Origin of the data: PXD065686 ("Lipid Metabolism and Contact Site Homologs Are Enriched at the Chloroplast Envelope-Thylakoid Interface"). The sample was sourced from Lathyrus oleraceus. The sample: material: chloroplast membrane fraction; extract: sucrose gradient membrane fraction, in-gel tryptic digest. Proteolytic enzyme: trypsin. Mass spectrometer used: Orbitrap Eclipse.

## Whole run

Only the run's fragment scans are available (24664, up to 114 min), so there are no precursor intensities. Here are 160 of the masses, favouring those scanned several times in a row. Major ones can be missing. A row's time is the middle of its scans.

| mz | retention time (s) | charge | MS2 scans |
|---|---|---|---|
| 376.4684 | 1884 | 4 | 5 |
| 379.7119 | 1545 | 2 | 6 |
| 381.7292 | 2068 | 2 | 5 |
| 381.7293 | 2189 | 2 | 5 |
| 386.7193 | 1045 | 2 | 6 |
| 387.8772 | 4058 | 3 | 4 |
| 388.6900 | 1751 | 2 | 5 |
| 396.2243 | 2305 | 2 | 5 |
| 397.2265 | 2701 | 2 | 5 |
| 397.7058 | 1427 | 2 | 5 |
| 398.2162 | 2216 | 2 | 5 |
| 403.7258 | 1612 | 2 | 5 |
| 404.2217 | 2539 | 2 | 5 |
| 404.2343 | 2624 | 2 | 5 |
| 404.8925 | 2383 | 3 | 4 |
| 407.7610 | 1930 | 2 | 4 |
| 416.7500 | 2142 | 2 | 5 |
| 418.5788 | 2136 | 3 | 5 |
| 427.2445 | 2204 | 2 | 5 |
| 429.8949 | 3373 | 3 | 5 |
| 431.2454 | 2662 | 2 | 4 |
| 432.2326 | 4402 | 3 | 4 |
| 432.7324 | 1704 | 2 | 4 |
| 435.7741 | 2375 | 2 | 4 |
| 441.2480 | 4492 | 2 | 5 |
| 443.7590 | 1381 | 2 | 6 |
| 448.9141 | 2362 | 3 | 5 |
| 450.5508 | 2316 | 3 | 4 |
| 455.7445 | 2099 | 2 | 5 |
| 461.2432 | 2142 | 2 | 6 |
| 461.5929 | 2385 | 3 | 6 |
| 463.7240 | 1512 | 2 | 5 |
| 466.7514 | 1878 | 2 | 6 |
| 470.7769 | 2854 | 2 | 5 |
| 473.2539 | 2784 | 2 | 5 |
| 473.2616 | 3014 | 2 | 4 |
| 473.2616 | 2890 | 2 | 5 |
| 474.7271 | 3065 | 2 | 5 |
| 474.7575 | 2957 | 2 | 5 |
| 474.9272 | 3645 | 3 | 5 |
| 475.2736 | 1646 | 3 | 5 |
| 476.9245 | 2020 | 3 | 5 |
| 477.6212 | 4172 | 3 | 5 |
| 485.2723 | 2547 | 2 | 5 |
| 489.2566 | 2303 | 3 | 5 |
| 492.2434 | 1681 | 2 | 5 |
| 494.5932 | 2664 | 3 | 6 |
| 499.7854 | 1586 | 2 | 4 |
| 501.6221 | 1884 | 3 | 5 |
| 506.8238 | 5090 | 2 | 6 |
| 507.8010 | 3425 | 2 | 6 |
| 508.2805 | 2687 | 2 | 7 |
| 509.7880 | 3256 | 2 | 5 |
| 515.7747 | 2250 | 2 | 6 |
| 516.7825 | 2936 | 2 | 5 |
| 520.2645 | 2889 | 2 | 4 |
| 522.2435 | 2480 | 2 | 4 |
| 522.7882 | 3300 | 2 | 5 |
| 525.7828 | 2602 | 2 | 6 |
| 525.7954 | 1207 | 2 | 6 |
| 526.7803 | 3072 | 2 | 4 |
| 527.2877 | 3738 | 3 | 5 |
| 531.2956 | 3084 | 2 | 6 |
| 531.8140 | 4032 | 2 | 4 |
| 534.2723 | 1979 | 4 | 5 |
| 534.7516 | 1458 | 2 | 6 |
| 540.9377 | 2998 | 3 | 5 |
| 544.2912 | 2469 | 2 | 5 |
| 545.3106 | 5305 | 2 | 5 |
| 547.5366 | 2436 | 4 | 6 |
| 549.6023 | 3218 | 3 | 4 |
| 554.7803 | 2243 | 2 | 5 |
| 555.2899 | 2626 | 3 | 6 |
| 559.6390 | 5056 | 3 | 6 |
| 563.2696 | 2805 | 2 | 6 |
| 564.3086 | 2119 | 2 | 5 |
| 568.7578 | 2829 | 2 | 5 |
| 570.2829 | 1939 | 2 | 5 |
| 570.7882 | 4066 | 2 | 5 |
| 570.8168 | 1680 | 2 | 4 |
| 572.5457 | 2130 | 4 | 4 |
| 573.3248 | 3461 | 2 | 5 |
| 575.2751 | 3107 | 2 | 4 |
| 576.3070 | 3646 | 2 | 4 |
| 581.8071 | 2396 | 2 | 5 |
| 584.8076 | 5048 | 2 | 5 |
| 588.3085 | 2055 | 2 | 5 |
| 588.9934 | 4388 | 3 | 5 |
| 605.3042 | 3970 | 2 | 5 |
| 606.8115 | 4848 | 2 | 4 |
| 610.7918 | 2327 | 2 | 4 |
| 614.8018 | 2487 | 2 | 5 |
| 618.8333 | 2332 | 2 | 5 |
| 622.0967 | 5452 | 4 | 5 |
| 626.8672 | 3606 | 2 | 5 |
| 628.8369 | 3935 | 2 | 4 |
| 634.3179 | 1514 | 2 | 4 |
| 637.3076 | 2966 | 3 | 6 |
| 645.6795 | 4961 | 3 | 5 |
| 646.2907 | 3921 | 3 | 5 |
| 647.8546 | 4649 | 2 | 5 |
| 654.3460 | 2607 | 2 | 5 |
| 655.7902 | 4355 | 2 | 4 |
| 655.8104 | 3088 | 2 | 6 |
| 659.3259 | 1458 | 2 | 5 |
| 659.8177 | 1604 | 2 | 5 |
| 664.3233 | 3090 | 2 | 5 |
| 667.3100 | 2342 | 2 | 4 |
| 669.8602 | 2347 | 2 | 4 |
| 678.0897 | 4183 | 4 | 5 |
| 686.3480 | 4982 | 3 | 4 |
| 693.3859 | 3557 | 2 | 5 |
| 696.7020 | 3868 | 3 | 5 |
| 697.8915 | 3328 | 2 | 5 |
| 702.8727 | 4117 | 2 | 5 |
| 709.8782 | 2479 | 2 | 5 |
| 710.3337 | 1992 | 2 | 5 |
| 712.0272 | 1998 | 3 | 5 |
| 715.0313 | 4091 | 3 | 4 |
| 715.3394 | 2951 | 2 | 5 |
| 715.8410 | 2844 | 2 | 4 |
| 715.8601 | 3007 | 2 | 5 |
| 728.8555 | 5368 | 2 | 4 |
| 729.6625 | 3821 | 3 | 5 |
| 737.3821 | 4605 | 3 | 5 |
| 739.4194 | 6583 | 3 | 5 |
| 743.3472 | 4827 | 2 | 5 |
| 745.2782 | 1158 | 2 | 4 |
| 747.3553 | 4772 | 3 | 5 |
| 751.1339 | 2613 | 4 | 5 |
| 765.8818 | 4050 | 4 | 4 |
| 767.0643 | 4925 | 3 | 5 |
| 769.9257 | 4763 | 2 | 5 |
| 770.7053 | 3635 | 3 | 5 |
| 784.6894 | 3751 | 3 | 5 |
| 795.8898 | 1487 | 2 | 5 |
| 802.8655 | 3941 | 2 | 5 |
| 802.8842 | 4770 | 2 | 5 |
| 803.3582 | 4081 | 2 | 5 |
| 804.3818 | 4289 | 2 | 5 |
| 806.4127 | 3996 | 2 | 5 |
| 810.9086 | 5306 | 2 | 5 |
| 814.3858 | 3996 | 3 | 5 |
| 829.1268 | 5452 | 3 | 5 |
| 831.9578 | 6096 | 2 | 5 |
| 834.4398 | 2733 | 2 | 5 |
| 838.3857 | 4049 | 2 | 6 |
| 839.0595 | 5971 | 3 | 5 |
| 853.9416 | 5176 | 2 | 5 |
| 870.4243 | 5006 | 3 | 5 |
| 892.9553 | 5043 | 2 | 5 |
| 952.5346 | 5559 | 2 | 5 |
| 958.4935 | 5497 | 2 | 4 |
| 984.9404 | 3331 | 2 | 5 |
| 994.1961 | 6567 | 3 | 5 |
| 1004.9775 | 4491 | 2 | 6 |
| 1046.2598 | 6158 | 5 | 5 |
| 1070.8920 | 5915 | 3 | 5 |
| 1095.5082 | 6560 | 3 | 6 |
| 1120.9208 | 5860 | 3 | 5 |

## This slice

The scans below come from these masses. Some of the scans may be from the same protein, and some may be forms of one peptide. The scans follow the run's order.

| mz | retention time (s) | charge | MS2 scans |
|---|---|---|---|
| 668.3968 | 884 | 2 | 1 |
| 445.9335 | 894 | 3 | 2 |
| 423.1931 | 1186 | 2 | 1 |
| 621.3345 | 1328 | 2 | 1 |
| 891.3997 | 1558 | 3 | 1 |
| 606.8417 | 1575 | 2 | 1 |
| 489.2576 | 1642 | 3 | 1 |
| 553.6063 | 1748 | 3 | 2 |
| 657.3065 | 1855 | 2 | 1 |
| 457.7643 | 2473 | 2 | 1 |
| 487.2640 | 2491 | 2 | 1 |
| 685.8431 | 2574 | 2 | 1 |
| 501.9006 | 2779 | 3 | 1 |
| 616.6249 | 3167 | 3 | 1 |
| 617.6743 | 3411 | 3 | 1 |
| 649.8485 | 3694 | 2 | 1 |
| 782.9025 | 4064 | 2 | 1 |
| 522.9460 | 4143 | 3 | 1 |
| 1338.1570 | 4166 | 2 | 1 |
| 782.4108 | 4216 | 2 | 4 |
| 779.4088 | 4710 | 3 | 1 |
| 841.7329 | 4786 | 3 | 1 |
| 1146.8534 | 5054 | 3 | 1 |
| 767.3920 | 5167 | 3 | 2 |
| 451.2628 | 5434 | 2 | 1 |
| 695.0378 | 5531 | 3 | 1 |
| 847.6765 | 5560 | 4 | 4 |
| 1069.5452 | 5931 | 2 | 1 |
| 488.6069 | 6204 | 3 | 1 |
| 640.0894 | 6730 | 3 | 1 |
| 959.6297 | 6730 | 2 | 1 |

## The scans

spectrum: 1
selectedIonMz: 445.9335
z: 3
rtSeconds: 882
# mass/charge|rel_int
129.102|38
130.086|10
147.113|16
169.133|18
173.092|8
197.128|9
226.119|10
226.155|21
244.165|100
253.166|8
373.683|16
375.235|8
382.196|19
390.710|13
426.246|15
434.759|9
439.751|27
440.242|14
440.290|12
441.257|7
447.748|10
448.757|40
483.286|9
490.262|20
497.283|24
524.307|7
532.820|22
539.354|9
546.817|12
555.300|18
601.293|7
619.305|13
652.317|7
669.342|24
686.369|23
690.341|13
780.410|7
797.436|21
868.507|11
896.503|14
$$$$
Fragment annotation: y1+ +K (147.11), y2+ +P (244.17), y4+ +PV (440.29), y5+ +V (539.35), b4+ (441.26), b5+ +N (555.30), b6+ +N (669.34), b7+ +K (797.44), b8+ +V (896.50), b8++ (448.76), b9++ +P (497.28), b10++ +V (546.82), y1-H2O+ (129.10), y1-NH3+ (130.09), y2-H2O+ (226.16), b2-NH3+ (253.17), b6-NH3+ (652.32), b7-NH3+ (780.41), b7-NH3++ (390.71), b8-H2O++ (439.75), b8-NH3++ (440.24), a8+ (868.51), internal-VP-CO (169.13), internal-VP (197.13)
Rank 1: LRGNNNKVPVPK 0.99
Protein: Uncharacterized protein (KIW84_024496, A0A9D5B7S8)

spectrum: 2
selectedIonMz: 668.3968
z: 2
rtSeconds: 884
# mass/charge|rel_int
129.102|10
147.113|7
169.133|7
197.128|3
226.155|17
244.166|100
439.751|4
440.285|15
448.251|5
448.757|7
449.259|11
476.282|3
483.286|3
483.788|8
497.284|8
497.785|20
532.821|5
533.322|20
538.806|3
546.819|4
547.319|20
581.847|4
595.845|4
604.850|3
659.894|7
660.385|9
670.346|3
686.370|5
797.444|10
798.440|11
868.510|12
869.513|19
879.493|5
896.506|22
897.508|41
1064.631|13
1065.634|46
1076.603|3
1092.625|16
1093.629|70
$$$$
The same neutral mass as scan 1, in a different charge state and at about the same time. Recurring here: that scan's b7+, b8+, b8++, b9++, b10++, y1+, y2+ and y4+.
Fragment annotation: y1+ +K (147.11), y2+ +P (244.17), y4+ +PV (440.29), b7+ (797.44), b8+ +V (896.51), b8++ (448.76), b9++ +P (497.28), b10+ +V (1092.63), b10++ (546.82), y1-H2O+ (129.10), y2-H2O+ (226.16), b8-H2O++ (439.75), a8+ (868.51), a10+ (1064.63)
Rank 1: LRGNNNKVPVPK 0.90
Protein: Uncharacterized protein (KIW84_024496, A0A9D5B7S8)

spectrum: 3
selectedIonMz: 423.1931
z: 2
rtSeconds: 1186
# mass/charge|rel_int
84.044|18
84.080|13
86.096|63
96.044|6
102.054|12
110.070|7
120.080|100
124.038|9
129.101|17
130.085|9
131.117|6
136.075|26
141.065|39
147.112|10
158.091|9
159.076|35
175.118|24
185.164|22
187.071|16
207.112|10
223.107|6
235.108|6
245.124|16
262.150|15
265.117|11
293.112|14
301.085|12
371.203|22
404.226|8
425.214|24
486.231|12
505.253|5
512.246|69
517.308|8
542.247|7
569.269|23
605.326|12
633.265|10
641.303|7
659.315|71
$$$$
Fragment annotation: y1+ +R (175.12), y2+ +S (262.15), y3+ +Y (425.21), y4+ +S (512.25), y5+ +F (659.32), b2+ +GE (187.07), y1-NH3+ (158.09), y2-NH3+ (245.12), y5-H2O+ (641.30), a2+ (159.08), internal-FS-CO (207.11), internal-FS (235.11), immonium E-H2O (84.04), immonium E (102.05), immonium F (120.08), immonium Y (136.08)
Rank 1: GEFSYSR 0.99
Protein: a variant or close relative of Protein THYLAKOID FORMATION1 (KIW84_075194, A0A9D5A1L5)

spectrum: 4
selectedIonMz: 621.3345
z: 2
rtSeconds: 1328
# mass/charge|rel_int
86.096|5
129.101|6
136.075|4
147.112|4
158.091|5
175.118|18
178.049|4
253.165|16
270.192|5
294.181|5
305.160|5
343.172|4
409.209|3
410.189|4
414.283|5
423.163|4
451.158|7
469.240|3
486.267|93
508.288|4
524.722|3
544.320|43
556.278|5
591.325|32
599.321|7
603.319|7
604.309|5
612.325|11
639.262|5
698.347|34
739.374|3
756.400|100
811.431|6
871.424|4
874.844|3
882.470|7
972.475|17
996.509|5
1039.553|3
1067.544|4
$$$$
Fragment annotation: y1+ +R (175.12), y5+ (544.32), y7+ +PD (756.40), y8+ +D (871.42), y9+ +T (972.48), b2+ +IR (270.19), b4+ +TD (486.27), b6+ +PD (698.35), b7+ +L (811.43), b8+ +A (882.47), b9+ +N (996.51), b10+ +A (1067.54), y1-NH3+ (158.09), y3-NH3+ (343.17), y7-NH3+ (739.37), y10-NH3++ (556.28), b2-NH3+ (253.17), b4-NH3+ (469.24), a10+ (1039.55), p-H2O++ (612.33), immonium L/I (86.10)
Rank 1: IRTDPDLANAR 0.99
Protein: Uroporphyrin-III C-methyltransferase (KIW84_071672, A0A9D4VL64)

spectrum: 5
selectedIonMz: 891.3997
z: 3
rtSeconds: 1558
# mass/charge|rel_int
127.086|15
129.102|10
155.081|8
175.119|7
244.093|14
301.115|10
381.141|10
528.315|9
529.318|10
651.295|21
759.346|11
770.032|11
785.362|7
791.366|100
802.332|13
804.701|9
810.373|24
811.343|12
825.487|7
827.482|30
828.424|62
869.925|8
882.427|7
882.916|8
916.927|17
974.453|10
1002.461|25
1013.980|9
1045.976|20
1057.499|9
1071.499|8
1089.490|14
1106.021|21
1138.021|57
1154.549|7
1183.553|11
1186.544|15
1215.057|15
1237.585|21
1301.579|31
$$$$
Fragment annotation: y1+ +R (175.12), y7+ (828.42), y9+ +ND (1057.50), y11+ +PM(ox) (1301.58), y11++ (651.30), y17++ (916.93), y19++ +GN (1002.46), y20++ +S (1045.98), y21++ +S (1089.49), y22++ +P (1138.02), y23++ +P (1186.54), y23+++ (791.37), y24++ +G (1215.06), y24+++ (810.37), b2+ +DQ (244.09), b3+ +G (301.12), y11-CH4SO+ (1237.59), y20-CH4SO++ (1013.98), y22-CH4SO++ (1106.02), y23-CH4SO++ (1154.55), b4-NH3+ (381.14), internal-GP-CO (127.09), internal-GP (155.08)
Rank 1: DQGPPSSGNGGSTTKPM(ox)NDPVEEAQR 0.90
Protein: Transmembrane protein (KIW84_034511, A0A9D5B194)

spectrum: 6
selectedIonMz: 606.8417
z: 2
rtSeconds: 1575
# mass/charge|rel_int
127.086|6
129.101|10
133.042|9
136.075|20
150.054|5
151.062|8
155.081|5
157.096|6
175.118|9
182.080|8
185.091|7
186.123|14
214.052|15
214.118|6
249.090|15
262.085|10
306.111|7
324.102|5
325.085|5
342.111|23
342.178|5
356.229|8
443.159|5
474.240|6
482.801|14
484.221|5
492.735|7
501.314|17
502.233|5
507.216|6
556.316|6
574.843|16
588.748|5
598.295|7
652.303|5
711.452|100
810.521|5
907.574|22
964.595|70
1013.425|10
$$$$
Fragment annotation: y1+ +R (175.12), y4+ +PTK (501.31), y6+ +PL (711.45), y6++ (356.23), y7+ +V (810.52), y8+ +P (907.57), y9+ +G (964.60), y9++ (482.80), y10++ +M(ox) (556.32), b2+ +TM(ox) (249.09), b3+ +G (306.11), b5+ +PV (502.23), b2-CH4SO+ (185.09), b5-H2O+ (484.22), a5+ (474.24), p-CH4SO++ (574.84), internal-GP-CO (127.09), internal-GP (155.08)
Rank 1: TM(ox)GPVPLPTKR 0.99
Protein: Ribosomal 40S subunit protein S10A (KIW84_054756, A0A9D4WV44)

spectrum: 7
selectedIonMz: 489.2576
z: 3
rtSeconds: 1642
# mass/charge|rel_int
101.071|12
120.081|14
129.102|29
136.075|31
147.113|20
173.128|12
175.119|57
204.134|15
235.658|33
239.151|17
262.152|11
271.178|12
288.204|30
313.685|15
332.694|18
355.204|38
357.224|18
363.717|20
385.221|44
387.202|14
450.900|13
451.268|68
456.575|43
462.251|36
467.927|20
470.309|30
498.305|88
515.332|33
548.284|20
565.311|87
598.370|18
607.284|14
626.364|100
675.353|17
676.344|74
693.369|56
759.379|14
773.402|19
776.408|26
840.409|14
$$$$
Fragment annotation: y1+ +R (175.12), y2+ +L (288.20), y3+ +Y (451.27), y4+ +N (565.31), y5+ +Q (693.37), y6+ +M(ox) (840.41), b3+ +VRE (385.22), b4+ +I (498.31), b5+ +Q (626.36), b5++ (313.69), b6+ +M(ox) (773.40), b6++ (387.20), y2-NH3+ (271.18), y4-NH3+ (548.28), y5-NH3+ (676.34), y6-CH4SO+ (776.41), b2-NH3+ (239.15), b2-NH3++ (120.08), a3+ (357.22), a4+ (470.31), a5+ (598.37), p-CH4SO+++ (467.93), immonium Q (101.07), immonium Y (136.08)
Rank 1: VREIQM(ox)QNYLR 0.99
Protein: Uroporphyrin-III C-methyltransferase (KIW84_071672, A0A9D4VL64)

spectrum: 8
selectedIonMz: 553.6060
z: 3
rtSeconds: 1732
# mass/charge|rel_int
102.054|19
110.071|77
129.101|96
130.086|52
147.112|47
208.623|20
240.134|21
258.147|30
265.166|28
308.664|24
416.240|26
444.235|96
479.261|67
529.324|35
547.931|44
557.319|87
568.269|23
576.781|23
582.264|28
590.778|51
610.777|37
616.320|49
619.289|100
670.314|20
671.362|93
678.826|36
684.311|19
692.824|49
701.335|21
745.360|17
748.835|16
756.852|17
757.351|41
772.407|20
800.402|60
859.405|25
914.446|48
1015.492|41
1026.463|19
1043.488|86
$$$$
Fragment annotation: y1+ +K (147.11), y4+ +GFQ (479.26), y4++ (240.13), y5+ +H (616.32), y5++ (308.66), y6+ +E (745.36), y7+ +N (859.41), y11++ (701.34), b3+ +RTW (444.24), b4+ +L (557.32), b5+ +N (671.36), b6+ +E (800.40), b7+ +N (914.45), b8+ +E (1043.49), b9++ +H (590.78), b10++ +G (619.29), b11++ +F (692.82), b12++ +Q (756.85), y1-H2O+ (129.10), y1-NH3+ (130.09), y2-NH3+ (258.15), b8-NH3+ (1026.46), b9-NH3++ (582.26), b10-NH3++ (610.78), b11-NH3++ (684.31), a3+ (416.24), a4+ (529.32), a6+ (772.41), a8+ (1015.49), p-NH3+++ (547.93), immonium E (102.05), immonium H (110.07)
Rank 1: RTWLNENEHGFQK 0.99
Protein: Uncharacterized protein (KIW84_024496, A0A9D5B7S8)

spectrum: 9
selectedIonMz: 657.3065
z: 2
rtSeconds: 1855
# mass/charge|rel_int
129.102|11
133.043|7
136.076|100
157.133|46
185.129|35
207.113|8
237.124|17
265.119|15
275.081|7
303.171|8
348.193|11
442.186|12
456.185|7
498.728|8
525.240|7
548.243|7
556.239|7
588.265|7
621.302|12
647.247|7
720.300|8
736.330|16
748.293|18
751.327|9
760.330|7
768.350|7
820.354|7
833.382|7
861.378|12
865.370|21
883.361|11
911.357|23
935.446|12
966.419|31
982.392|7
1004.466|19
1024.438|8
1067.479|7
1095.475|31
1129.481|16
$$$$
Fragment annotation: y5+ (621.30), y6+ +D (736.33), y7+ +E (865.37), y8+ +T (966.42), y9+ +Y (1129.48), b2+ +LA (185.13), b3+ +Y (348.19), b8+ (935.45), b9+ +C(cam) (1095.48), b9++ (548.24), y9-H2O++ (556.24), a2+ (157.13), a9+ (1067.48), internal-YT-CO (237.12), internal-YT (265.12), internal-NC(cam) (275.08), immonium C(cam) (133.04), immonium Y (136.08)
Rank 1: LAYTEDKNC(cam)IS 0.99
Protein: mTERF protein (KIW84_014278, A0A9D5BMN8)

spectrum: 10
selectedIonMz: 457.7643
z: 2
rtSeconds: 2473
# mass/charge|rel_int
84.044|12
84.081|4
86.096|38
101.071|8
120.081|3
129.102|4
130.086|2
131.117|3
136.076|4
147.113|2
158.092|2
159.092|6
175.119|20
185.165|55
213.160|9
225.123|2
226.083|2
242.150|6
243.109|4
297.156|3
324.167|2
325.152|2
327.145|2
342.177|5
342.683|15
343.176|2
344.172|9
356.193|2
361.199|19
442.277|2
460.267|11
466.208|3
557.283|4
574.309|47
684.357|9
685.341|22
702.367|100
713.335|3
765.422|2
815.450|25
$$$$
Fragment annotation: y1+ +R (175.12), y2+ +W (361.20), y3+ +V (460.27), y4+ +N (574.31), y5+ +Q (702.37), y6+ +L (815.45), b2+ +VL (213.16), y1-NH3+ (158.09), y2-NH3+ (344.17), y4-NH3+ (557.28), y5-NH3+ (685.34), y5-NH3++ (343.18), a2+ (185.17), internal-LQ (242.15), internal-QN (243.11), internal-QNV (342.18), internal-LQN (356.19), immonium Q-NH3 (84.04), immonium L/I (86.10), immonium Q (101.07), immonium W (159.09)
Rank 1: VLQNVWR 0.99
Protein: Transmembrane protein (KIW84_034511, A0A9D5B194)

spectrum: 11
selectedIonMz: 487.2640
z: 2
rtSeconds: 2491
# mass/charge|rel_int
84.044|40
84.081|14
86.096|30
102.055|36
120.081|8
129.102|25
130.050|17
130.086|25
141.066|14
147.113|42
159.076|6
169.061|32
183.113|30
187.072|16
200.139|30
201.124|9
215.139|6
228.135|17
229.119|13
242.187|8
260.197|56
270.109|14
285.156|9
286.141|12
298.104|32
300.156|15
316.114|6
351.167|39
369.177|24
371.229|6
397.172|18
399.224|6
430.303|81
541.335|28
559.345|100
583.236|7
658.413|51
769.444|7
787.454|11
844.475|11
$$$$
Fragment annotation: y1+ +K (147.11), y2+ +L (260.20), y4+ +GI (430.30), y5+ +E (559.35), y6+ +V (658.41), y7+ +E (787.45), y8+ +G (844.48), b2+ +EG (187.07), b3+ +E (316.11), y1-H2O+ (129.10), y1-NH3+ (130.09), y2-H2O+ (242.19), y5-H2O+ (541.34), y7-H2O+ (769.44), b2-H2O+ (169.06), b3-H2O+ (298.10), b4-H2O+ (397.17), b6-H2O+ (583.24), a1+ (102.06), a2+ (159.08), internal-EV-CO (201.12), internal-EV (229.12), internal-GEV (286.14), internal-EGI (300.16), internal-VEGI (399.22), immonium E-H2O (84.04), immonium K-NH3 (84.08), immonium L/I (86.10)
Rank 1: EGEVEGILK 0.99
Protein: Protein THYLAKOID FORMATION1 (KIW84_075194, A0A9D5A1L5)

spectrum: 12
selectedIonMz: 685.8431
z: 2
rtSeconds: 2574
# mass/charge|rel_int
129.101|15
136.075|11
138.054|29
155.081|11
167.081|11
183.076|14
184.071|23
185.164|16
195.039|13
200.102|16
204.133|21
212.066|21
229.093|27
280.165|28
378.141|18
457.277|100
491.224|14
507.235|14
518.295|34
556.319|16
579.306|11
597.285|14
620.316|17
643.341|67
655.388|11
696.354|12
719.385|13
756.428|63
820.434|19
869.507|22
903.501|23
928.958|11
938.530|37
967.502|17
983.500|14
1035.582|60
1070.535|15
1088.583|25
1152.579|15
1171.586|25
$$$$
Fragment annotation: y5+ (597.29), y6+ +V (696.35), y9+ +SSL (983.50), y10+ +S (1070.54), y11+ +T (1171.59), b2+ +AQ (200.10), y1-H2O+ (129.10), b2-NH3+ (183.08)
Rank 1: AQTSSSLVEFSSK 0.90
Protein: a variant or close relative of Protein THYLAKOID FORMATION1 (KIW84_075194, A0A9D5A1L5)

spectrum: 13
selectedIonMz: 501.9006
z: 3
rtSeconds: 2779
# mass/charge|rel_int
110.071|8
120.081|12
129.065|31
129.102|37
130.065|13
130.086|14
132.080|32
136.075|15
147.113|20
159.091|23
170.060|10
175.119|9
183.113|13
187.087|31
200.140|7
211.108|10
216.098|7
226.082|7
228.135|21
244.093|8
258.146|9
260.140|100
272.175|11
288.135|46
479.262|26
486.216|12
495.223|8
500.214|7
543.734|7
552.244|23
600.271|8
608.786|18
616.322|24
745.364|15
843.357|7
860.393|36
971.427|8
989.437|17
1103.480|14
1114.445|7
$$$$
Compared with scan 8, this peptide measures about 155.12 Da lighter. The peaks in common include scan 8's y1+, y4+, y5+ and y6+.
Fragment annotation: y1+ +K (147.11), y4+ +GFQ (479.26), y5+ +H (616.32), y6+ +E (745.36), y7+ +N(deam) (860.39), y8+ +E (989.44), y8++ (495.22), y9+ +N (1103.48), y9++ (552.24), y10++ +L (608.79), b2+ +TW (288.14), y1-H2O+ (129.10), y1-NH3+ (130.09), y2-NH3+ (258.15), y7-NH3+ (843.36), y8-H2O+ (971.43), y8-H2O++ (486.22), y9-NH3++ (543.73), y10-NH3++ (600.27), a2+ (260.14), internal-LN-CO (200.14), internal-NE-CO (216.10), internal-NE-H2O (226.08), internal-LN (228.14), internal-NE (244.09), immonium H (110.07), immonium F (120.08), immonium W (159.09)
Rank 1: TWLNEN(deam)EHGFQK 0.99
Protein: Uncharacterized protein (KIW84_024496, A0A9D5B7S8)

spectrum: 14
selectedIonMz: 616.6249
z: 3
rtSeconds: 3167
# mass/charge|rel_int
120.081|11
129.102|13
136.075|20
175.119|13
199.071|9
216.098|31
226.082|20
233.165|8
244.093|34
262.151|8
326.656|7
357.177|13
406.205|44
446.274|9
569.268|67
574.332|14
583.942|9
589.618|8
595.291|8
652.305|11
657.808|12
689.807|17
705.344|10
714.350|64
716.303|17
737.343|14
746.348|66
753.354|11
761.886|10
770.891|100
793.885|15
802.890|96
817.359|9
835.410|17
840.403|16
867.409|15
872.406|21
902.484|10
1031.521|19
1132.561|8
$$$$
Fragment annotation: y1+ +R (175.12), y2+ +S (262.15), y4+ +GS (406.21), y5+ +Y (569.27), y6+ +M(ox) (716.30), y7+ +T (817.36), y11++ (689.81), y12++ +I (746.35), y13++ +I (802.89), y14++ +E (867.41), b2+ +NE (244.09), b3+ +I (357.18), b8+ (1031.52), b9+ +T (1132.56), y6-CH4SO+ (652.31), y7-CH4SO+ (753.35), y11-CH4SO++ (657.81), y12-CH4SO++ (714.35), y12-H2O++ (737.34), y13-CH4SO++ (770.89), y13-H2O++ (793.89), y14-CH4SO++ (835.41), b2-H2O+ (226.08), a2+ (216.10), p-CH4SO+++ (595.29), immonium F (120.08), immonium Y (136.08)
Rank 1: NEIIRFEETM(ox)YGSSR 0.99
Protein: Sedoheptulose-1,7-bisphosphatase, chloroplastic (KIW84_053711, A0A9D4WVP7)

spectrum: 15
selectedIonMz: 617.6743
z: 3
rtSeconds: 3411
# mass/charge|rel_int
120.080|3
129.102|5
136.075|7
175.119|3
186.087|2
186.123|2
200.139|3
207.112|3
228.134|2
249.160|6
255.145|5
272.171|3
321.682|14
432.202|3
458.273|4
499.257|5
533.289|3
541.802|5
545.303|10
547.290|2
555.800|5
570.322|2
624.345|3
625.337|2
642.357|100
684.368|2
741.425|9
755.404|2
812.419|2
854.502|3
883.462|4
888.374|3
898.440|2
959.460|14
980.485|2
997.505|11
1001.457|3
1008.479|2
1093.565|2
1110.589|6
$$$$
Fragment annotation: y1+ +R (175.12), y2+ +P (272.17), y3++ +V (186.12), y4+ +S (458.27), y5+ +S (545.30), y6+ +P (642.36), y6++ (321.68), y7+ +V (741.43), y8+ +L (854.50), b6+ (570.32), b7+ +N (684.37), b8+ +A (755.40), b9+ +G (812.42), b10+ +A (883.46), b11+ +N (997.51), b11++ (499.26), b12+ +L (1110.59), b12++ (555.80), y2-NH3+ (255.15), y6-H2O+ (624.35), b11-NH3+ (980.49), b12-NH3+ (1093.57), b12-NH3++ (547.29), a2+ (129.10), internal-NA (186.09), internal-IN-CO (200.14), internal-IN (228.13)
Rank 1: VGKDGINAGANLVPSSVPR 0.99
Protein: Transmembrane protein (KIW84_034511, A0A9D5B194)

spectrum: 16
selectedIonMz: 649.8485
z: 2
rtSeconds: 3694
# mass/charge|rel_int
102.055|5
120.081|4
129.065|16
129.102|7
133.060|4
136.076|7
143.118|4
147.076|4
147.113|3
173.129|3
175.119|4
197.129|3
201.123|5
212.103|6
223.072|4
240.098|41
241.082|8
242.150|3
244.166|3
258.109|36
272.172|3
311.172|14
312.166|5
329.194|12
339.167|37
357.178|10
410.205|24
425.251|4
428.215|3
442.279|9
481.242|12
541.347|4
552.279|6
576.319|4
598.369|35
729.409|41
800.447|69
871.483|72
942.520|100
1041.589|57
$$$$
Fragment annotation: y1+ +R (175.12), y2+ +P (272.17), y3+ +G (329.19), y4+ +L (442.28), y5+ +V (541.35), y6+ +G (598.37), y7+ +M (729.41), y8+ +A (800.45), y9+ +A (871.48), y10+ +A (942.52), y11+ +V (1041.59), b2+ +EQ (258.11), b3+ +V (357.18), b4+ +A (428.22), y3-NH3+ (312.17), y4-NH3+ (425.25), b2-H2O+ (240.10), b2-NH3+ (241.08), b3-H2O+ (339.17), b4-H2O+ (410.21), b5-H2O+ (481.24), b6-H2O+ (552.28), a1+ (102.06), internal-VAA (242.15)
Rank 1: EQVAAAMGVLGPR 0.99
Protein: Sedoheptulose-1,7-bisphosphatase, chloroplastic (KIW84_053711, A0A9D4WVP7)

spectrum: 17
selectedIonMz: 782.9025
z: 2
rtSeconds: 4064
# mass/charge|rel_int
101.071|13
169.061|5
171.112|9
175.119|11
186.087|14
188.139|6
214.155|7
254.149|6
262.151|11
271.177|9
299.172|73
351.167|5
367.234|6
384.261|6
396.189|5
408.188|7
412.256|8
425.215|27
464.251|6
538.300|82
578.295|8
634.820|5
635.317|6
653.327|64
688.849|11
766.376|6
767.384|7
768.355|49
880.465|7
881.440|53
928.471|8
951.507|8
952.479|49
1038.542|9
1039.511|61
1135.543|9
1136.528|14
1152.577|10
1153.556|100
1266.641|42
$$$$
Fragment annotation: y1+ +R (175.12), y2+ +S (262.15), y3+ +Y (425.22), y4+ +I (538.30), y5+ +N(deam) (653.33), y6+ +D (768.36), y7+ +I (881.44), y8+ +A (952.48), y9+ +S (1039.51), y10+ +N (1153.56), y11+ +L (1266.64), b2+ +IG (171.11), b3+ +Q (299.17), b4+ +L (412.26), y3-NH3+ (408.19), y5-H2O+ (635.32), y10-H2O+ (1135.54), y10-NH3+ (1136.53), y12-H2O++ (688.85), a3+ (271.18), a4+ (384.26), internal-GQ (186.09), immonium Q (101.07)
Rank 1: IGQLNSAIDN(deam)IYSR 0.99
Protein: Uncharacterized protein (KIW84_024496, A0A9D5B7S8)

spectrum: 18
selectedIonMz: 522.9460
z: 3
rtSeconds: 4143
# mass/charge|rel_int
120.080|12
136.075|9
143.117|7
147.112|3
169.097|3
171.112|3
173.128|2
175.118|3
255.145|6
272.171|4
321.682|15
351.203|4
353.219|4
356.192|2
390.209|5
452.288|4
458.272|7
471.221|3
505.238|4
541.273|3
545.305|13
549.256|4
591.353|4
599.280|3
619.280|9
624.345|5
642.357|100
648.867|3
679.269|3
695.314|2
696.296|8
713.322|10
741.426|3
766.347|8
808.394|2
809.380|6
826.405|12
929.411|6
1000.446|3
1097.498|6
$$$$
Against scan 15, this peptide measures about 284.18 Da lighter. Recurring here: that scan's y1+, y2+, y4+, y5+, y6+, y6++ and y7+. Moved by the same mass: that scan's b8+ to 471.22 (b5+ here), b10+ to 599.28 (b7+ here), b11+ to 713.32 (b8+ here), b12+ to 826.41 (b9+ here).
Fragment annotation: y1+ +R (175.12), y2+ +P (272.17), y4+ +SV (458.27), y5+ +S (545.31), y6+ +P (642.36), y6++ (321.68), y7+ +V (741.43), b5+ (471.22), b7+ +GA (599.28), b8+ +N (713.32), b9+ +L (826.41), y2-NH3+ (255.15), y6-H2O+ (624.35), b8-H2O+ (695.31), b8-NH3+ (696.30), b9-H2O+ (808.39), b9-NH3+ (809.38), internal-GI-CO (143.12), internal-GI (171.11), internal-GINA (356.19)
Rank 1: DGINAGANLVPSSVPR 0.99
Protein: Transmembrane protein (KIW84_034511, A0A9D5B194)

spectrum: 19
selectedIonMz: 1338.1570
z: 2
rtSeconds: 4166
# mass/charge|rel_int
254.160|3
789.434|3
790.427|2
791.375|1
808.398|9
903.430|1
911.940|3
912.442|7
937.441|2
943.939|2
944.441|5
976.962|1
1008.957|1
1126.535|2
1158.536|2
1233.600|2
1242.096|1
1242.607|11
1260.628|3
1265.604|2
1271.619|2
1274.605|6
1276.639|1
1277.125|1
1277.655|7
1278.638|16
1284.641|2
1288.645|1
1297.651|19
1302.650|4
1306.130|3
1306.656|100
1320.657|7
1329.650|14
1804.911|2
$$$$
Fragment annotation: y7+ (789.43), b2+ +RP (254.16), b6+ (808.40), b7+ +E (937.44), b15++ (943.94), b6-NH3+ (791.38), b10-H2O+ (1233.60), p-NH3++ (1329.65)
Rank 1: RPIYYDEGTRPM(ox)LYDEGLEITK 0.60
Protein: Uncharacterized protein (KIW84_024496, A0A9D5B7S8), if the peptide is right

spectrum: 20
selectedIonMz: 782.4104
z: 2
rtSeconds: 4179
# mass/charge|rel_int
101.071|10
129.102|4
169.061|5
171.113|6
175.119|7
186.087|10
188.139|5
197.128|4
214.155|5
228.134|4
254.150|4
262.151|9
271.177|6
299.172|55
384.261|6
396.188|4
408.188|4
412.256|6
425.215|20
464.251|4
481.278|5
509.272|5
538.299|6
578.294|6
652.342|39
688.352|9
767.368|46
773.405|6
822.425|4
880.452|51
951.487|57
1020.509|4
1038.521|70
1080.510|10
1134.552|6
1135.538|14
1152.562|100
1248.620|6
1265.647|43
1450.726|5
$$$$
Compared with scan 17, the neutral mass is about 0.98 Da lighter. Shared peaks include scan 17's b2+, b3+, b4+, y1+, y2+, y3+ and y4+. Moved by the same mass: that scan's y5+ to 652.34, y6+ to 767.37, y7+ to 880.45, y8+ to 951.49, y9+ to 1038.52.
Fragment annotation: y1+ +R (175.12), y2+ +S (262.15), y3+ +Y (425.22), y4+ +I (538.30), y5+ +N (652.34), y6+ +D (767.37), y7+ +I (880.45), y8+ +A (951.49), y9+ +S (1038.52), y10+ +N (1152.56), y11+ +L (1265.65), y13+ +GQ (1450.73), b2+ +IG (171.11), b3+ +Q (299.17), b4+ +L (412.26), y3-NH3+ (408.19), y9-H2O+ (1020.51), y10-H2O+ (1134.55), y10-NH3+ (1135.54), y11-NH3+ (1248.62), y12-H2O++ (688.35), b5-NH3+ (509.27), a3+ (271.18), a4+ (384.26), p-H2O++ (773.41), internal-GQ (186.09), internal-LN (228.13), immonium Q (101.07)
Rank 1: IGQLNSAIDNIYSR 0.99
Protein: Uncharacterized protein (KIW84_024496, A0A9D5B7S8)

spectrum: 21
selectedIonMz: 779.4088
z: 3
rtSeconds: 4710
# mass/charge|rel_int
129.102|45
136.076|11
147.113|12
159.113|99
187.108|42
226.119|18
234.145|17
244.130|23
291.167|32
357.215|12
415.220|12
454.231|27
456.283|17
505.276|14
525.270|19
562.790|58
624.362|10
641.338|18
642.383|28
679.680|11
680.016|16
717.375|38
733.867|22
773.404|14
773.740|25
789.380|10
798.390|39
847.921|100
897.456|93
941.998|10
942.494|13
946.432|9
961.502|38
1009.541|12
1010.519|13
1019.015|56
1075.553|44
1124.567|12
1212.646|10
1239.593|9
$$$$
Fragment annotation: y1+ +K (147.11), y2+ +S (234.15), y3+ +G (291.17), y4+ +Y (454.23), y5+ +A (525.27), y9+ (1009.54), y9++ (505.28), y10+ +D (1124.57), y10++ (562.79), y11+ +D (1239.59), y13++ +NI (733.87), y14++ +E (798.39), y15++ +V (847.92), y16++ +V (897.46), y17++ +K (961.50), y18++ +D (1019.02), y18+++ (679.68), y19++ +L (1075.55), y19+++ (717.38), b2+ +SV (187.11), b4+ +LD (415.22), b6+ +KV (642.38), b11+ (1212.65), b17++ (942.00), y1-H2O+ (129.10), y14-H2O++ (789.38), a2+ (159.11), p-H2O+++ (773.40), p-NH3+++ (773.74), internal-DK (244.13), internal-LDK (357.22), internal-VLDK (456.28), immonium Y (136.08), y18+++ isotope (680.02), b17++ isotope (942.49)
Rank 1: SVLDKVVENIDDRTQVAYGSK 0.99
Protein: Sedoheptulose-1,7-bisphosphatase, chloroplastic (KIW84_053711, A0A9D4WVP7)

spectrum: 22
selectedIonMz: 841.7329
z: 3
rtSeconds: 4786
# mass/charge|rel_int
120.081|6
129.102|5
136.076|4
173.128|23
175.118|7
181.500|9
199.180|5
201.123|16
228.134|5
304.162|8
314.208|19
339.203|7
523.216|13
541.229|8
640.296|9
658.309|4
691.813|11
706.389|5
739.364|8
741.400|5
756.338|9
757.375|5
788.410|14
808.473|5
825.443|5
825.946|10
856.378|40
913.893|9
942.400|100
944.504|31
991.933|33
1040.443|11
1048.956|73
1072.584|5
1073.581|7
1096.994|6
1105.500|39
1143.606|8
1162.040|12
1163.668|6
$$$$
Fragment annotation: y1+ +R (175.12), y2+ +E (304.16), y11++ (691.81), y12++ +E (756.34), y14++ +AE (856.38), y15++ +D (913.89), y16++ +G (942.40), y17++ +V (991.93), y18++ +N (1048.96), y19++ +L (1105.50), y20++ +L (1162.04), b2+ +SL (201.12), b3+ +L (314.21), y18-NH3++ (1040.44), y19-NH3++ (1096.99), a2+ (173.13), internal-LN (228.13), immonium Y (136.08)
Rank 1: SLLLNVGDAEEGSEEIYRDEER 0.99
Protein: Uncharacterized protein (KIW84_010008, A0A9D4YK10)

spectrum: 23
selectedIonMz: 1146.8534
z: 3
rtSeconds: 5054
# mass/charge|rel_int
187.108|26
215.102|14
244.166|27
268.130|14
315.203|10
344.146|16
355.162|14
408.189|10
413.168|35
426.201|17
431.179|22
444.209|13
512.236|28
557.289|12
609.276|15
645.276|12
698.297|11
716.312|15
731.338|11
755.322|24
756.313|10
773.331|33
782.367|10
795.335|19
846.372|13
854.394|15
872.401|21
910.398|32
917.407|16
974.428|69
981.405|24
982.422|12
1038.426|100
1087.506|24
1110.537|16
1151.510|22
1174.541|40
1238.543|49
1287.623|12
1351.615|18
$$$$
Fragment annotation: y2+ +PK (244.17), y3+ +A (315.20), y5+ +M(ox)M(ox) (609.28), y7+ +AD (795.34), y9+ +AD (981.41), y10+ +G (1038.43), y11+ +I (1151.51), y12+ +S (1238.54), y13+ +I (1351.62), b2+ +DV (215.10), b3+ +E (344.15), b4+ +S (431.18), b6+ +VD (645.28), b7+ +A (716.31), b8+ +G (773.33), b9+ +V (872.40), y7-CH4SO+ (731.34), y8-CH4SO+ (846.37), y9-CH4SO+ (917.41), y10-CH4SO+ (974.43), y11-CH4SO+ (1087.51), y12-CH4SO+ (1174.54), y13-CH4SO+ (1287.62), b4-H2O+ (413.17), b5-H2O+ (512.24), b7-H2O+ (698.30), b8-H2O+ (755.32), b9-H2O+ (854.39), a2+ (187.11), internal-PSTSA (444.21)
Rank 1: DVESVDAGVQGDELETPSTSAISIGADADM(ox)M(ox)APK 0.90
Protein: Ribosomal 40S subunit protein S10A (KIW84_054756, A0A9D4WV44)

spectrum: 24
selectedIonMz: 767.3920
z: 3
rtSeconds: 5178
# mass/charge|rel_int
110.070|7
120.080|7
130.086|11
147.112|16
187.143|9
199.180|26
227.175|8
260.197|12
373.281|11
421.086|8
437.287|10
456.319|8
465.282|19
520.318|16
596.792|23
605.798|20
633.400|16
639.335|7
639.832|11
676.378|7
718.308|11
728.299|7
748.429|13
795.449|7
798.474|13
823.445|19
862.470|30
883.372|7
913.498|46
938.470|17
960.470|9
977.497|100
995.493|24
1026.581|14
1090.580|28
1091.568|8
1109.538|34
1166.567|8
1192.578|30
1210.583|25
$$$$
Fragment annotation: none made
Rank 1: no peptide assigned

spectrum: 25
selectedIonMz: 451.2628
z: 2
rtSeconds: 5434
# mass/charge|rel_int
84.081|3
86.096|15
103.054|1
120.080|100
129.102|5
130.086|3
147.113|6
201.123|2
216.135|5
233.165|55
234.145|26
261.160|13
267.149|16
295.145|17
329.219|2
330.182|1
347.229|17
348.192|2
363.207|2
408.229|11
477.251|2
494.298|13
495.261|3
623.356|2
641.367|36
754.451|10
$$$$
Fragment annotation: y1+ +K (147.11), y2+ +S (234.15), y3+ +L (347.23), y4+ +F (494.30), y5+ +F (641.37), y6+ +L (754.45), b2+ +FL (261.16), b3+ +F (408.23), y1-H2O+ (129.10), y1-NH3+ (130.09), y2-H2O+ (216.14), y3-H2O+ (329.22), y5-H2O+ (623.36), a2+ (233.17), internal-LS (201.12), internal-FF-CO (267.15), internal-FF (295.15), internal-FLS-H2O (330.18), internal-FLS (348.19), internal-FFLS (495.26), immonium K-NH3 (84.08), immonium L/I (86.10), immonium F (120.08)
Rank 1: FLFFLSK 0.99
Protein: mTERF protein (KIW84_014278, A0A9D5BMN8)

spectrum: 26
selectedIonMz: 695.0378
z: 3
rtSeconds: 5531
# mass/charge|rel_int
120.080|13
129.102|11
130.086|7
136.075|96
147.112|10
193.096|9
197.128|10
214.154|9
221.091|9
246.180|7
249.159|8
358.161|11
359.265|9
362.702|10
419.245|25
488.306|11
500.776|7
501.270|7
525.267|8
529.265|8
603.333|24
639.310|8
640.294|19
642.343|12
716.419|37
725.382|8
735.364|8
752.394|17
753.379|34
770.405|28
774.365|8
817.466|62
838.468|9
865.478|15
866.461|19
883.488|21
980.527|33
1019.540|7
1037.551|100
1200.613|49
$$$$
Fragment annotation: y1+ +K (147.11), y2+ +V (246.18), y3+ +L (359.27), y4+ +E (488.31), y5+ +D (603.33), y6+ +L (716.42), y7+ +T (817.47), y8+ +Y (980.53), y9+ +G (1037.55), y10+ +Y (1200.61), b7+ (770.41), b8+ +L (883.49), y1-H2O+ (129.10), y1-NH3+ (130.09), y9-H2O+ (1019.54), b5-NH3+ (525.27), b6-H2O+ (639.31), b6-NH3+ (640.29), b7-H2O+ (752.39), b7-NH3+ (753.38), b8-H2O+ (865.48), b8-NH3+ (866.46), a2+ (214.15), internal-YG-CO (193.10), internal-YG (221.09), internal-LDE (358.16), immonium Y (136.08)
Rank 1: QLGKDDILYGYTLDELVK 0.99
Protein: superoxide dismutase (KIW84_053281, A0A9D4WUN8)

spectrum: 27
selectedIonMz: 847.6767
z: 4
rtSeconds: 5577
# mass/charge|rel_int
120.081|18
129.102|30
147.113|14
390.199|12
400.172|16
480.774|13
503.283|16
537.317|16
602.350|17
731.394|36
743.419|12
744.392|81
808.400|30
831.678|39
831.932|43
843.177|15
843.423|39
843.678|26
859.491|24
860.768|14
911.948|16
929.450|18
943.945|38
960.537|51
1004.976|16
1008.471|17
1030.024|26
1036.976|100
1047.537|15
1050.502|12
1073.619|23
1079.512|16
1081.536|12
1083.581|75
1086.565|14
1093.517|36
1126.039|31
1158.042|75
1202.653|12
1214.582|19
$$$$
Fragment annotation: y1+ +K (147.11), y3+ +NE (390.20), y4+ +L (503.28), y5+ +V (602.35), y6+ +E (731.39), y7+ +K (859.49), y8+ +T (960.54), y8++ (480.77), y9+ +I (1073.62), y9++ (537.32), y10+ +E (1202.65), y22+++ (860.77), b6+ (808.40), b15++ (943.95), b16++ +E (1008.47), b17++ +G (1036.98), b18++ +L (1093.52), b19++ +E (1158.04), b20++ +I (1214.58), b23+++ +TKE (929.45), y1-H2O+ (129.10), p-CH4SO++++ (831.68), p-H2O++++ (843.18), p-NH3++++ (843.42), p-CH4SO++++ isotope (831.93), p-NH3++++ isotope (843.68)
Rank 1: RPIYYDEGTRPM(ox)LYDEGLEITKEVLNEK 0.90
Protein: Uncharacterized protein (KIW84_024496, A0A9D5B7S8)

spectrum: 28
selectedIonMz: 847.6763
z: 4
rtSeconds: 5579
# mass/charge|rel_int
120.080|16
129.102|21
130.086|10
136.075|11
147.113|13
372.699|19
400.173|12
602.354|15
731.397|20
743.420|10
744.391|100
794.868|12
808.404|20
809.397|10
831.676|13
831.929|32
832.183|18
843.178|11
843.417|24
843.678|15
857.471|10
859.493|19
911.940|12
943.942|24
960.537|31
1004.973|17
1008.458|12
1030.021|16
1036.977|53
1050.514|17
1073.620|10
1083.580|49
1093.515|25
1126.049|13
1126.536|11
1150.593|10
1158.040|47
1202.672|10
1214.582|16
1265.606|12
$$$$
The same precursor as scan 27 and at about the same time. The peaks in common include that scan's b20++, y1+, y5+, y6+, y7+, y8+, y9+ and y10+.
Fragment annotation: y1+ +K (147.11), y5+ (602.35), y6+ +E (731.40), y7+ +K (859.49), y8+ +T (960.54), y9+ +I (1073.62), y10+ +E (1202.67), b6+ (808.40), b15++ (943.94), b16++ +E (1008.46), b17++ +G (1036.98), b18++ +L (1093.52), b19++ +E (1158.04), b20++ +I (1214.58), y1-H2O+ (129.10), y1-NH3+ (130.09), p-CH4SO++++ (831.68), p-H2O++++ (843.18), p-NH3++++ (843.42), immonium Y (136.08), p-CH4SO++++ isotope (831.93), p-CH4SO++++ 2nd isotope (832.18)
Rank 1: RPIYYDEGTRPM(ox)LYDEGLEITKEVLNEK 0.90
Protein: Uncharacterized protein (KIW84_024496, A0A9D5B7S8)

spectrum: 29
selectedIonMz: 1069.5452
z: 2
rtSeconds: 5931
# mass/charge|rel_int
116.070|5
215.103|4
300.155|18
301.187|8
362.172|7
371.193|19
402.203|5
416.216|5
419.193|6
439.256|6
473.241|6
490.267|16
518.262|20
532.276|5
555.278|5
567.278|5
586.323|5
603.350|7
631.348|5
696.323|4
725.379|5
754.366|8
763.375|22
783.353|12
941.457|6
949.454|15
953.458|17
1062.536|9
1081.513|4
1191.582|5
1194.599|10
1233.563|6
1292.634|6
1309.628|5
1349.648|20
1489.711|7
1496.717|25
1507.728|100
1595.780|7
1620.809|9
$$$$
Fragment annotation: y7+ (763.38), y8+ +W (949.45), y9+ +I (1062.54), y10+ +E (1191.58), y11+ +T (1292.63), y12+ +G (1349.65), y13+ +F (1496.72), y14+ +V (1595.78)
Rank 1: VLATSAVFGTEIWPAAEYGR 0.90
Protein: Uroporphyrin-III C-methyltransferase (KIW84_071672, A0A9D4VL64)

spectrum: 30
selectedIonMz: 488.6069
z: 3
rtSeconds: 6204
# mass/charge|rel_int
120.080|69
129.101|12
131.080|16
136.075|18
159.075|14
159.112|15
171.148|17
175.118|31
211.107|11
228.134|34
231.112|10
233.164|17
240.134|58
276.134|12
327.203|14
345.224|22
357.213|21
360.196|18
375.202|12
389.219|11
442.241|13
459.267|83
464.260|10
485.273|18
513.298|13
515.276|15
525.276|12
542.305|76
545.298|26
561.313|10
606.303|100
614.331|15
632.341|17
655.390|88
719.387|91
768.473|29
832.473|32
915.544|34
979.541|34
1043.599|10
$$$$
Fragment annotation: y1+ +R (175.12), y3+ +GL (345.22), y4+ +N (459.27), y5+ +M(ox) (606.30), y6+ +L (719.39), y6++ (360.20), y7+ +L (832.47), y8+ +F (979.54), b2+ +AS (159.08), b4+ +VV (357.21), b5+ +Q (485.27), b6+ +F (632.34), y4-NH3+ (442.24), y5-CH4SO+ (542.31), y6-CH4SO+ (655.39), y7-CH4SO+ (768.47), y8-CH4SO+ (915.54), y9-CH4SO+ (1043.60), b3-H2O+ (240.13), b6-H2O+ (614.33), a2+ (131.08), internal-VQ (228.13), internal-QF (276.13), internal-VVQ (327.20), internal-VQF (375.20), internal-QFL (389.22), immonium F (120.08)
Rank 1: ASVVQFLLM(ox)NGLR 0.99
Protein: mTERF protein (KIW84_014278, A0A9D5BMN8)

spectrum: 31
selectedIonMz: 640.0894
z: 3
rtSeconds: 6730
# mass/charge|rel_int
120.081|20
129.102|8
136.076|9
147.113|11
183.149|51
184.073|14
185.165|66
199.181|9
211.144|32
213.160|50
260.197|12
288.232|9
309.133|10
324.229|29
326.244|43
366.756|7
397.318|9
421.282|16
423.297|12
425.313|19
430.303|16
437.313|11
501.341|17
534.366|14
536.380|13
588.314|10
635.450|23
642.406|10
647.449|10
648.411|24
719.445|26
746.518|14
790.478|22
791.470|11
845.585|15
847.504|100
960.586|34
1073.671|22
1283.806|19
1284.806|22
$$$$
Fragment annotation: y1+ +K (147.11), y2+ +L (260.20), y4+ +GI (430.30), y5+ +A (501.34), y6+ +F (648.41), y7+ +A (719.45), y8+ +A (790.48), y9+ +G (847.50), y10+ +L (960.59), y11+ +L (1073.67), y13+ +PI (1283.81), y13++ (642.41), b2+ +LV (213.16), b3+ +L (326.24), b4+ +V (425.31), b6+ +PI (635.45), b8+ +PI (845.59), y1-H2O+ (129.10), a2+ (185.17), a4+ (397.32), internal-PI-CO (183.15), internal-PI (211.14), internal-IPI (324.23), internal-PIPI (421.28), internal-LVPI (423.30), internal-IPIL (437.31), internal-PIPIL (534.37), internal-PIPILL (647.45), immonium F (120.08), y13+ isotope (1284.81)
Rank 1: LVLVPIPILLGAAFAGILK 0.99
Protein: Embryo defective 1273 (KIW84_063013, A0A9D4W8Z4)

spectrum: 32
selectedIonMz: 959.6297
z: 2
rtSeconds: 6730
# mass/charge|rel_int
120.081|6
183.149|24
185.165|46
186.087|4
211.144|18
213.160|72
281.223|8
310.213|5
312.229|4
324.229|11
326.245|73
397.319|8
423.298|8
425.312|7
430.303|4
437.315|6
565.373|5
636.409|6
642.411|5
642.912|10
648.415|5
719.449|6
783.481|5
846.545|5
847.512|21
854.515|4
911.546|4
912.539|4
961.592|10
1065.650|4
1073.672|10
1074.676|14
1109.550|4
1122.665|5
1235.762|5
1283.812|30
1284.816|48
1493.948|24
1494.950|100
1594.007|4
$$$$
The same neutral mass as scan 31, at another charge and at about the same time. The peaks in common include that scan's b4+, y4+, y6+, y7+, y9+, y11+, y13+ and y13++.
Fragment annotation: y4+ (430.30), y6+ +FA (648.42), y7+ +A (719.45), y9+ +GA (847.51), y11+ +LL (1073.67), y13+ +PI (1283.81), y13++ (642.41), y15+ +PI (1493.95), b2+ +LV (213.16), b3+ +L (326.25), b4+ +V (425.31), a2+ (185.17), a4+ (397.32), internal-PI-CO (183.15), internal-PI (211.14), internal-LVP (310.21), internal-VLV (312.23), internal-IPI (324.23), internal-LVPI (423.30), internal-IPIL (437.32), internal-PILLGA (565.37), immonium F (120.08)
Rank 1: LVLVPIPILLGAAFAGILK 0.99
Protein: Embryo defective 1273 (KIW84_063013, A0A9D4W8Z4)

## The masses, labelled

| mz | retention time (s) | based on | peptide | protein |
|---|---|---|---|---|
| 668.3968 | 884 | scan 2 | LRGNNNKVPVPK | Uncharacterized protein (A0A9D5B7S8) |
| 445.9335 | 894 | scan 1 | LRGNNNKVPVPK | Uncharacterized protein (A0A9D5B7S8) |
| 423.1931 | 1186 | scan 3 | GEFSYSR | a variant or close relative of Protein THYLAKOID FORMATION1 (A0A9D5A1L5) |
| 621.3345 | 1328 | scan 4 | IRTDPDLANAR | Uroporphyrin-III C-methyltransferase (A0A9D4VL64) |
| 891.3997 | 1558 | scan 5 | DQGPPSSGNGGSTTKPM(ox)NDPVEEAQR | Transmembrane protein (A0A9D5B194) |
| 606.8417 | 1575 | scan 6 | TM(ox)GPVPLPTKR | Ribosomal 40S subunit protein S10A (A0A9D4WV44) |
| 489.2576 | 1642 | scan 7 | VREIQM(ox)QNYLR | Uroporphyrin-III C-methyltransferase (A0A9D4VL64) |
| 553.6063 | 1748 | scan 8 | RTWLNENEHGFQK | Uncharacterized protein (A0A9D5B7S8) |
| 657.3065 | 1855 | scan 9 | LAYTEDKNC(cam)IS | mTERF protein (A0A9D5BMN8) |
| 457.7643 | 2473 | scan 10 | VLQNVWR | Transmembrane protein (A0A9D5B194) |
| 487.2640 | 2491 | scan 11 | EGEVEGILK | Protein THYLAKOID FORMATION1 (A0A9D5A1L5) |
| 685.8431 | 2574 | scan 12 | AQTSSSLVEFSSK | a variant or close relative of Protein THYLAKOID FORMATION1 (A0A9D5A1L5) |
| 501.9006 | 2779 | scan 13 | TWLNEN(deam)EHGFQK | Uncharacterized protein (A0A9D5B7S8) |
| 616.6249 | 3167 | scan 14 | NEIIRFEETM(ox)YGSSR | Sedoheptulose-1,7-bisphosphatase, chloroplastic (A0A9D4WVP7) |
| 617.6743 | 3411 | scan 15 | VGKDGINAGANLVPSSVPR | Transmembrane protein (A0A9D5B194) |
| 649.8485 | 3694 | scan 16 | EQVAAAMGVLGPR | Sedoheptulose-1,7-bisphosphatase, chloroplastic (A0A9D4WVP7) |
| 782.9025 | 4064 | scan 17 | IGQLNSAIDN(deam)IYSR | Uncharacterized protein (A0A9D5B7S8) |
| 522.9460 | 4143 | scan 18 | DGINAGANLVPSSVPR | Transmembrane protein (A0A9D5B194) |
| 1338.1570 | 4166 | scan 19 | RPIYYDEGTRPM(ox)LYDEGLEITK (uncertain) | Uncharacterized protein (A0A9D5B7S8), if the peptide is right |
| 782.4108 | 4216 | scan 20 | IGQLNSAIDNIYSR | Uncharacterized protein (A0A9D5B7S8) |
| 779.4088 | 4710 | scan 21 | SVLDKVVENIDDRTQVAYGSK | Sedoheptulose-1,7-bisphosphatase, chloroplastic (A0A9D4WVP7) |
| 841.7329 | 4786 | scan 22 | SLLLNVGDAEEGSEEIYRDEER | Uncharacterized protein (A0A9D4YK10) |
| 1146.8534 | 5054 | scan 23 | DVESVDAGVQGDELETPSTSAISIGADADM(ox)M(ox)APK | Ribosomal 40S subunit protein S10A (A0A9D4WV44) |
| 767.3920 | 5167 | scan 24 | unknown | - |
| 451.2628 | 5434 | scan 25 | FLFFLSK | mTERF protein (A0A9D5BMN8) |
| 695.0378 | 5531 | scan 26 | QLGKDDILYGYTLDELVK | superoxide dismutase (A0A9D4WUN8) |
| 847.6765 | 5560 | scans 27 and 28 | RPIYYDEGTRPM(ox)LYDEGLEITKEVLNEK | Uncharacterized protein (A0A9D5B7S8) |
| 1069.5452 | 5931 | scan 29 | VLATSAVFGTEIWPAAEYGR | Uroporphyrin-III C-methyltransferase (A0A9D4VL64) |
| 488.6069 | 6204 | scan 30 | ASVVQFLLM(ox)NGLR | mTERF protein (A0A9D5BMN8) |
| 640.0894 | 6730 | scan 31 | LVLVPIPILLGAAFAGILK | Embryo defective 1273 (A0A9D4W8Z4) |
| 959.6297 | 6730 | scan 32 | LVLVPIPILLGAAFAGILK | Embryo defective 1273 (A0A9D4W8Z4) |

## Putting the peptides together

- Scans 1, 2, 8, 13, 17, 20, 27 and 28: 5 peptides of Uncharacterized protein (KIW84_024496, A0A9D5B7S8). These scans cover residues 95-107 and 110-163 of its 172 residues. Scan 19 may belong here too.
- Scans 3, 11 and 12: 3 peptides of Protein THYLAKOID FORMATION1 (KIW84_075194, A0A9D5A1L5) or of its close relatives.
- Scans 4, 7 and 29: 3 peptides of Uroporphyrin-III C-methyltransferase (KIW84_071672, A0A9D4VL64). These scans cover residues 169-188, 236-246 and 328-338 of its 373 residues.
- Scans 5, 10, 15 and 18: 4 peptides of Transmembrane protein (KIW84_034511, A0A9D5B194). These scans cover residues 74-99 and 145-170 of its 176 residues.
- Scans 6 and 23: 2 peptides of Ribosomal 40S subunit protein S10A (KIW84_054756, A0A9D4WV44). These scans cover residues 61-94 and 127-137 of its 193 residues.
- Scans 9, 25 and 30: 3 peptides of mTERF protein (KIW84_014278, A0A9D5BMN8). These scans cover residues 112-118, 318-330 and 372-382 of its 382 residues.
- Scans 14, 16 and 21: 3 peptides of Sedoheptulose-1,7-bisphosphatase, chloroplastic (KIW84_053711, A0A9D4WVP7). These scans cover residues 203-215 and 341-376 of its 387 residues.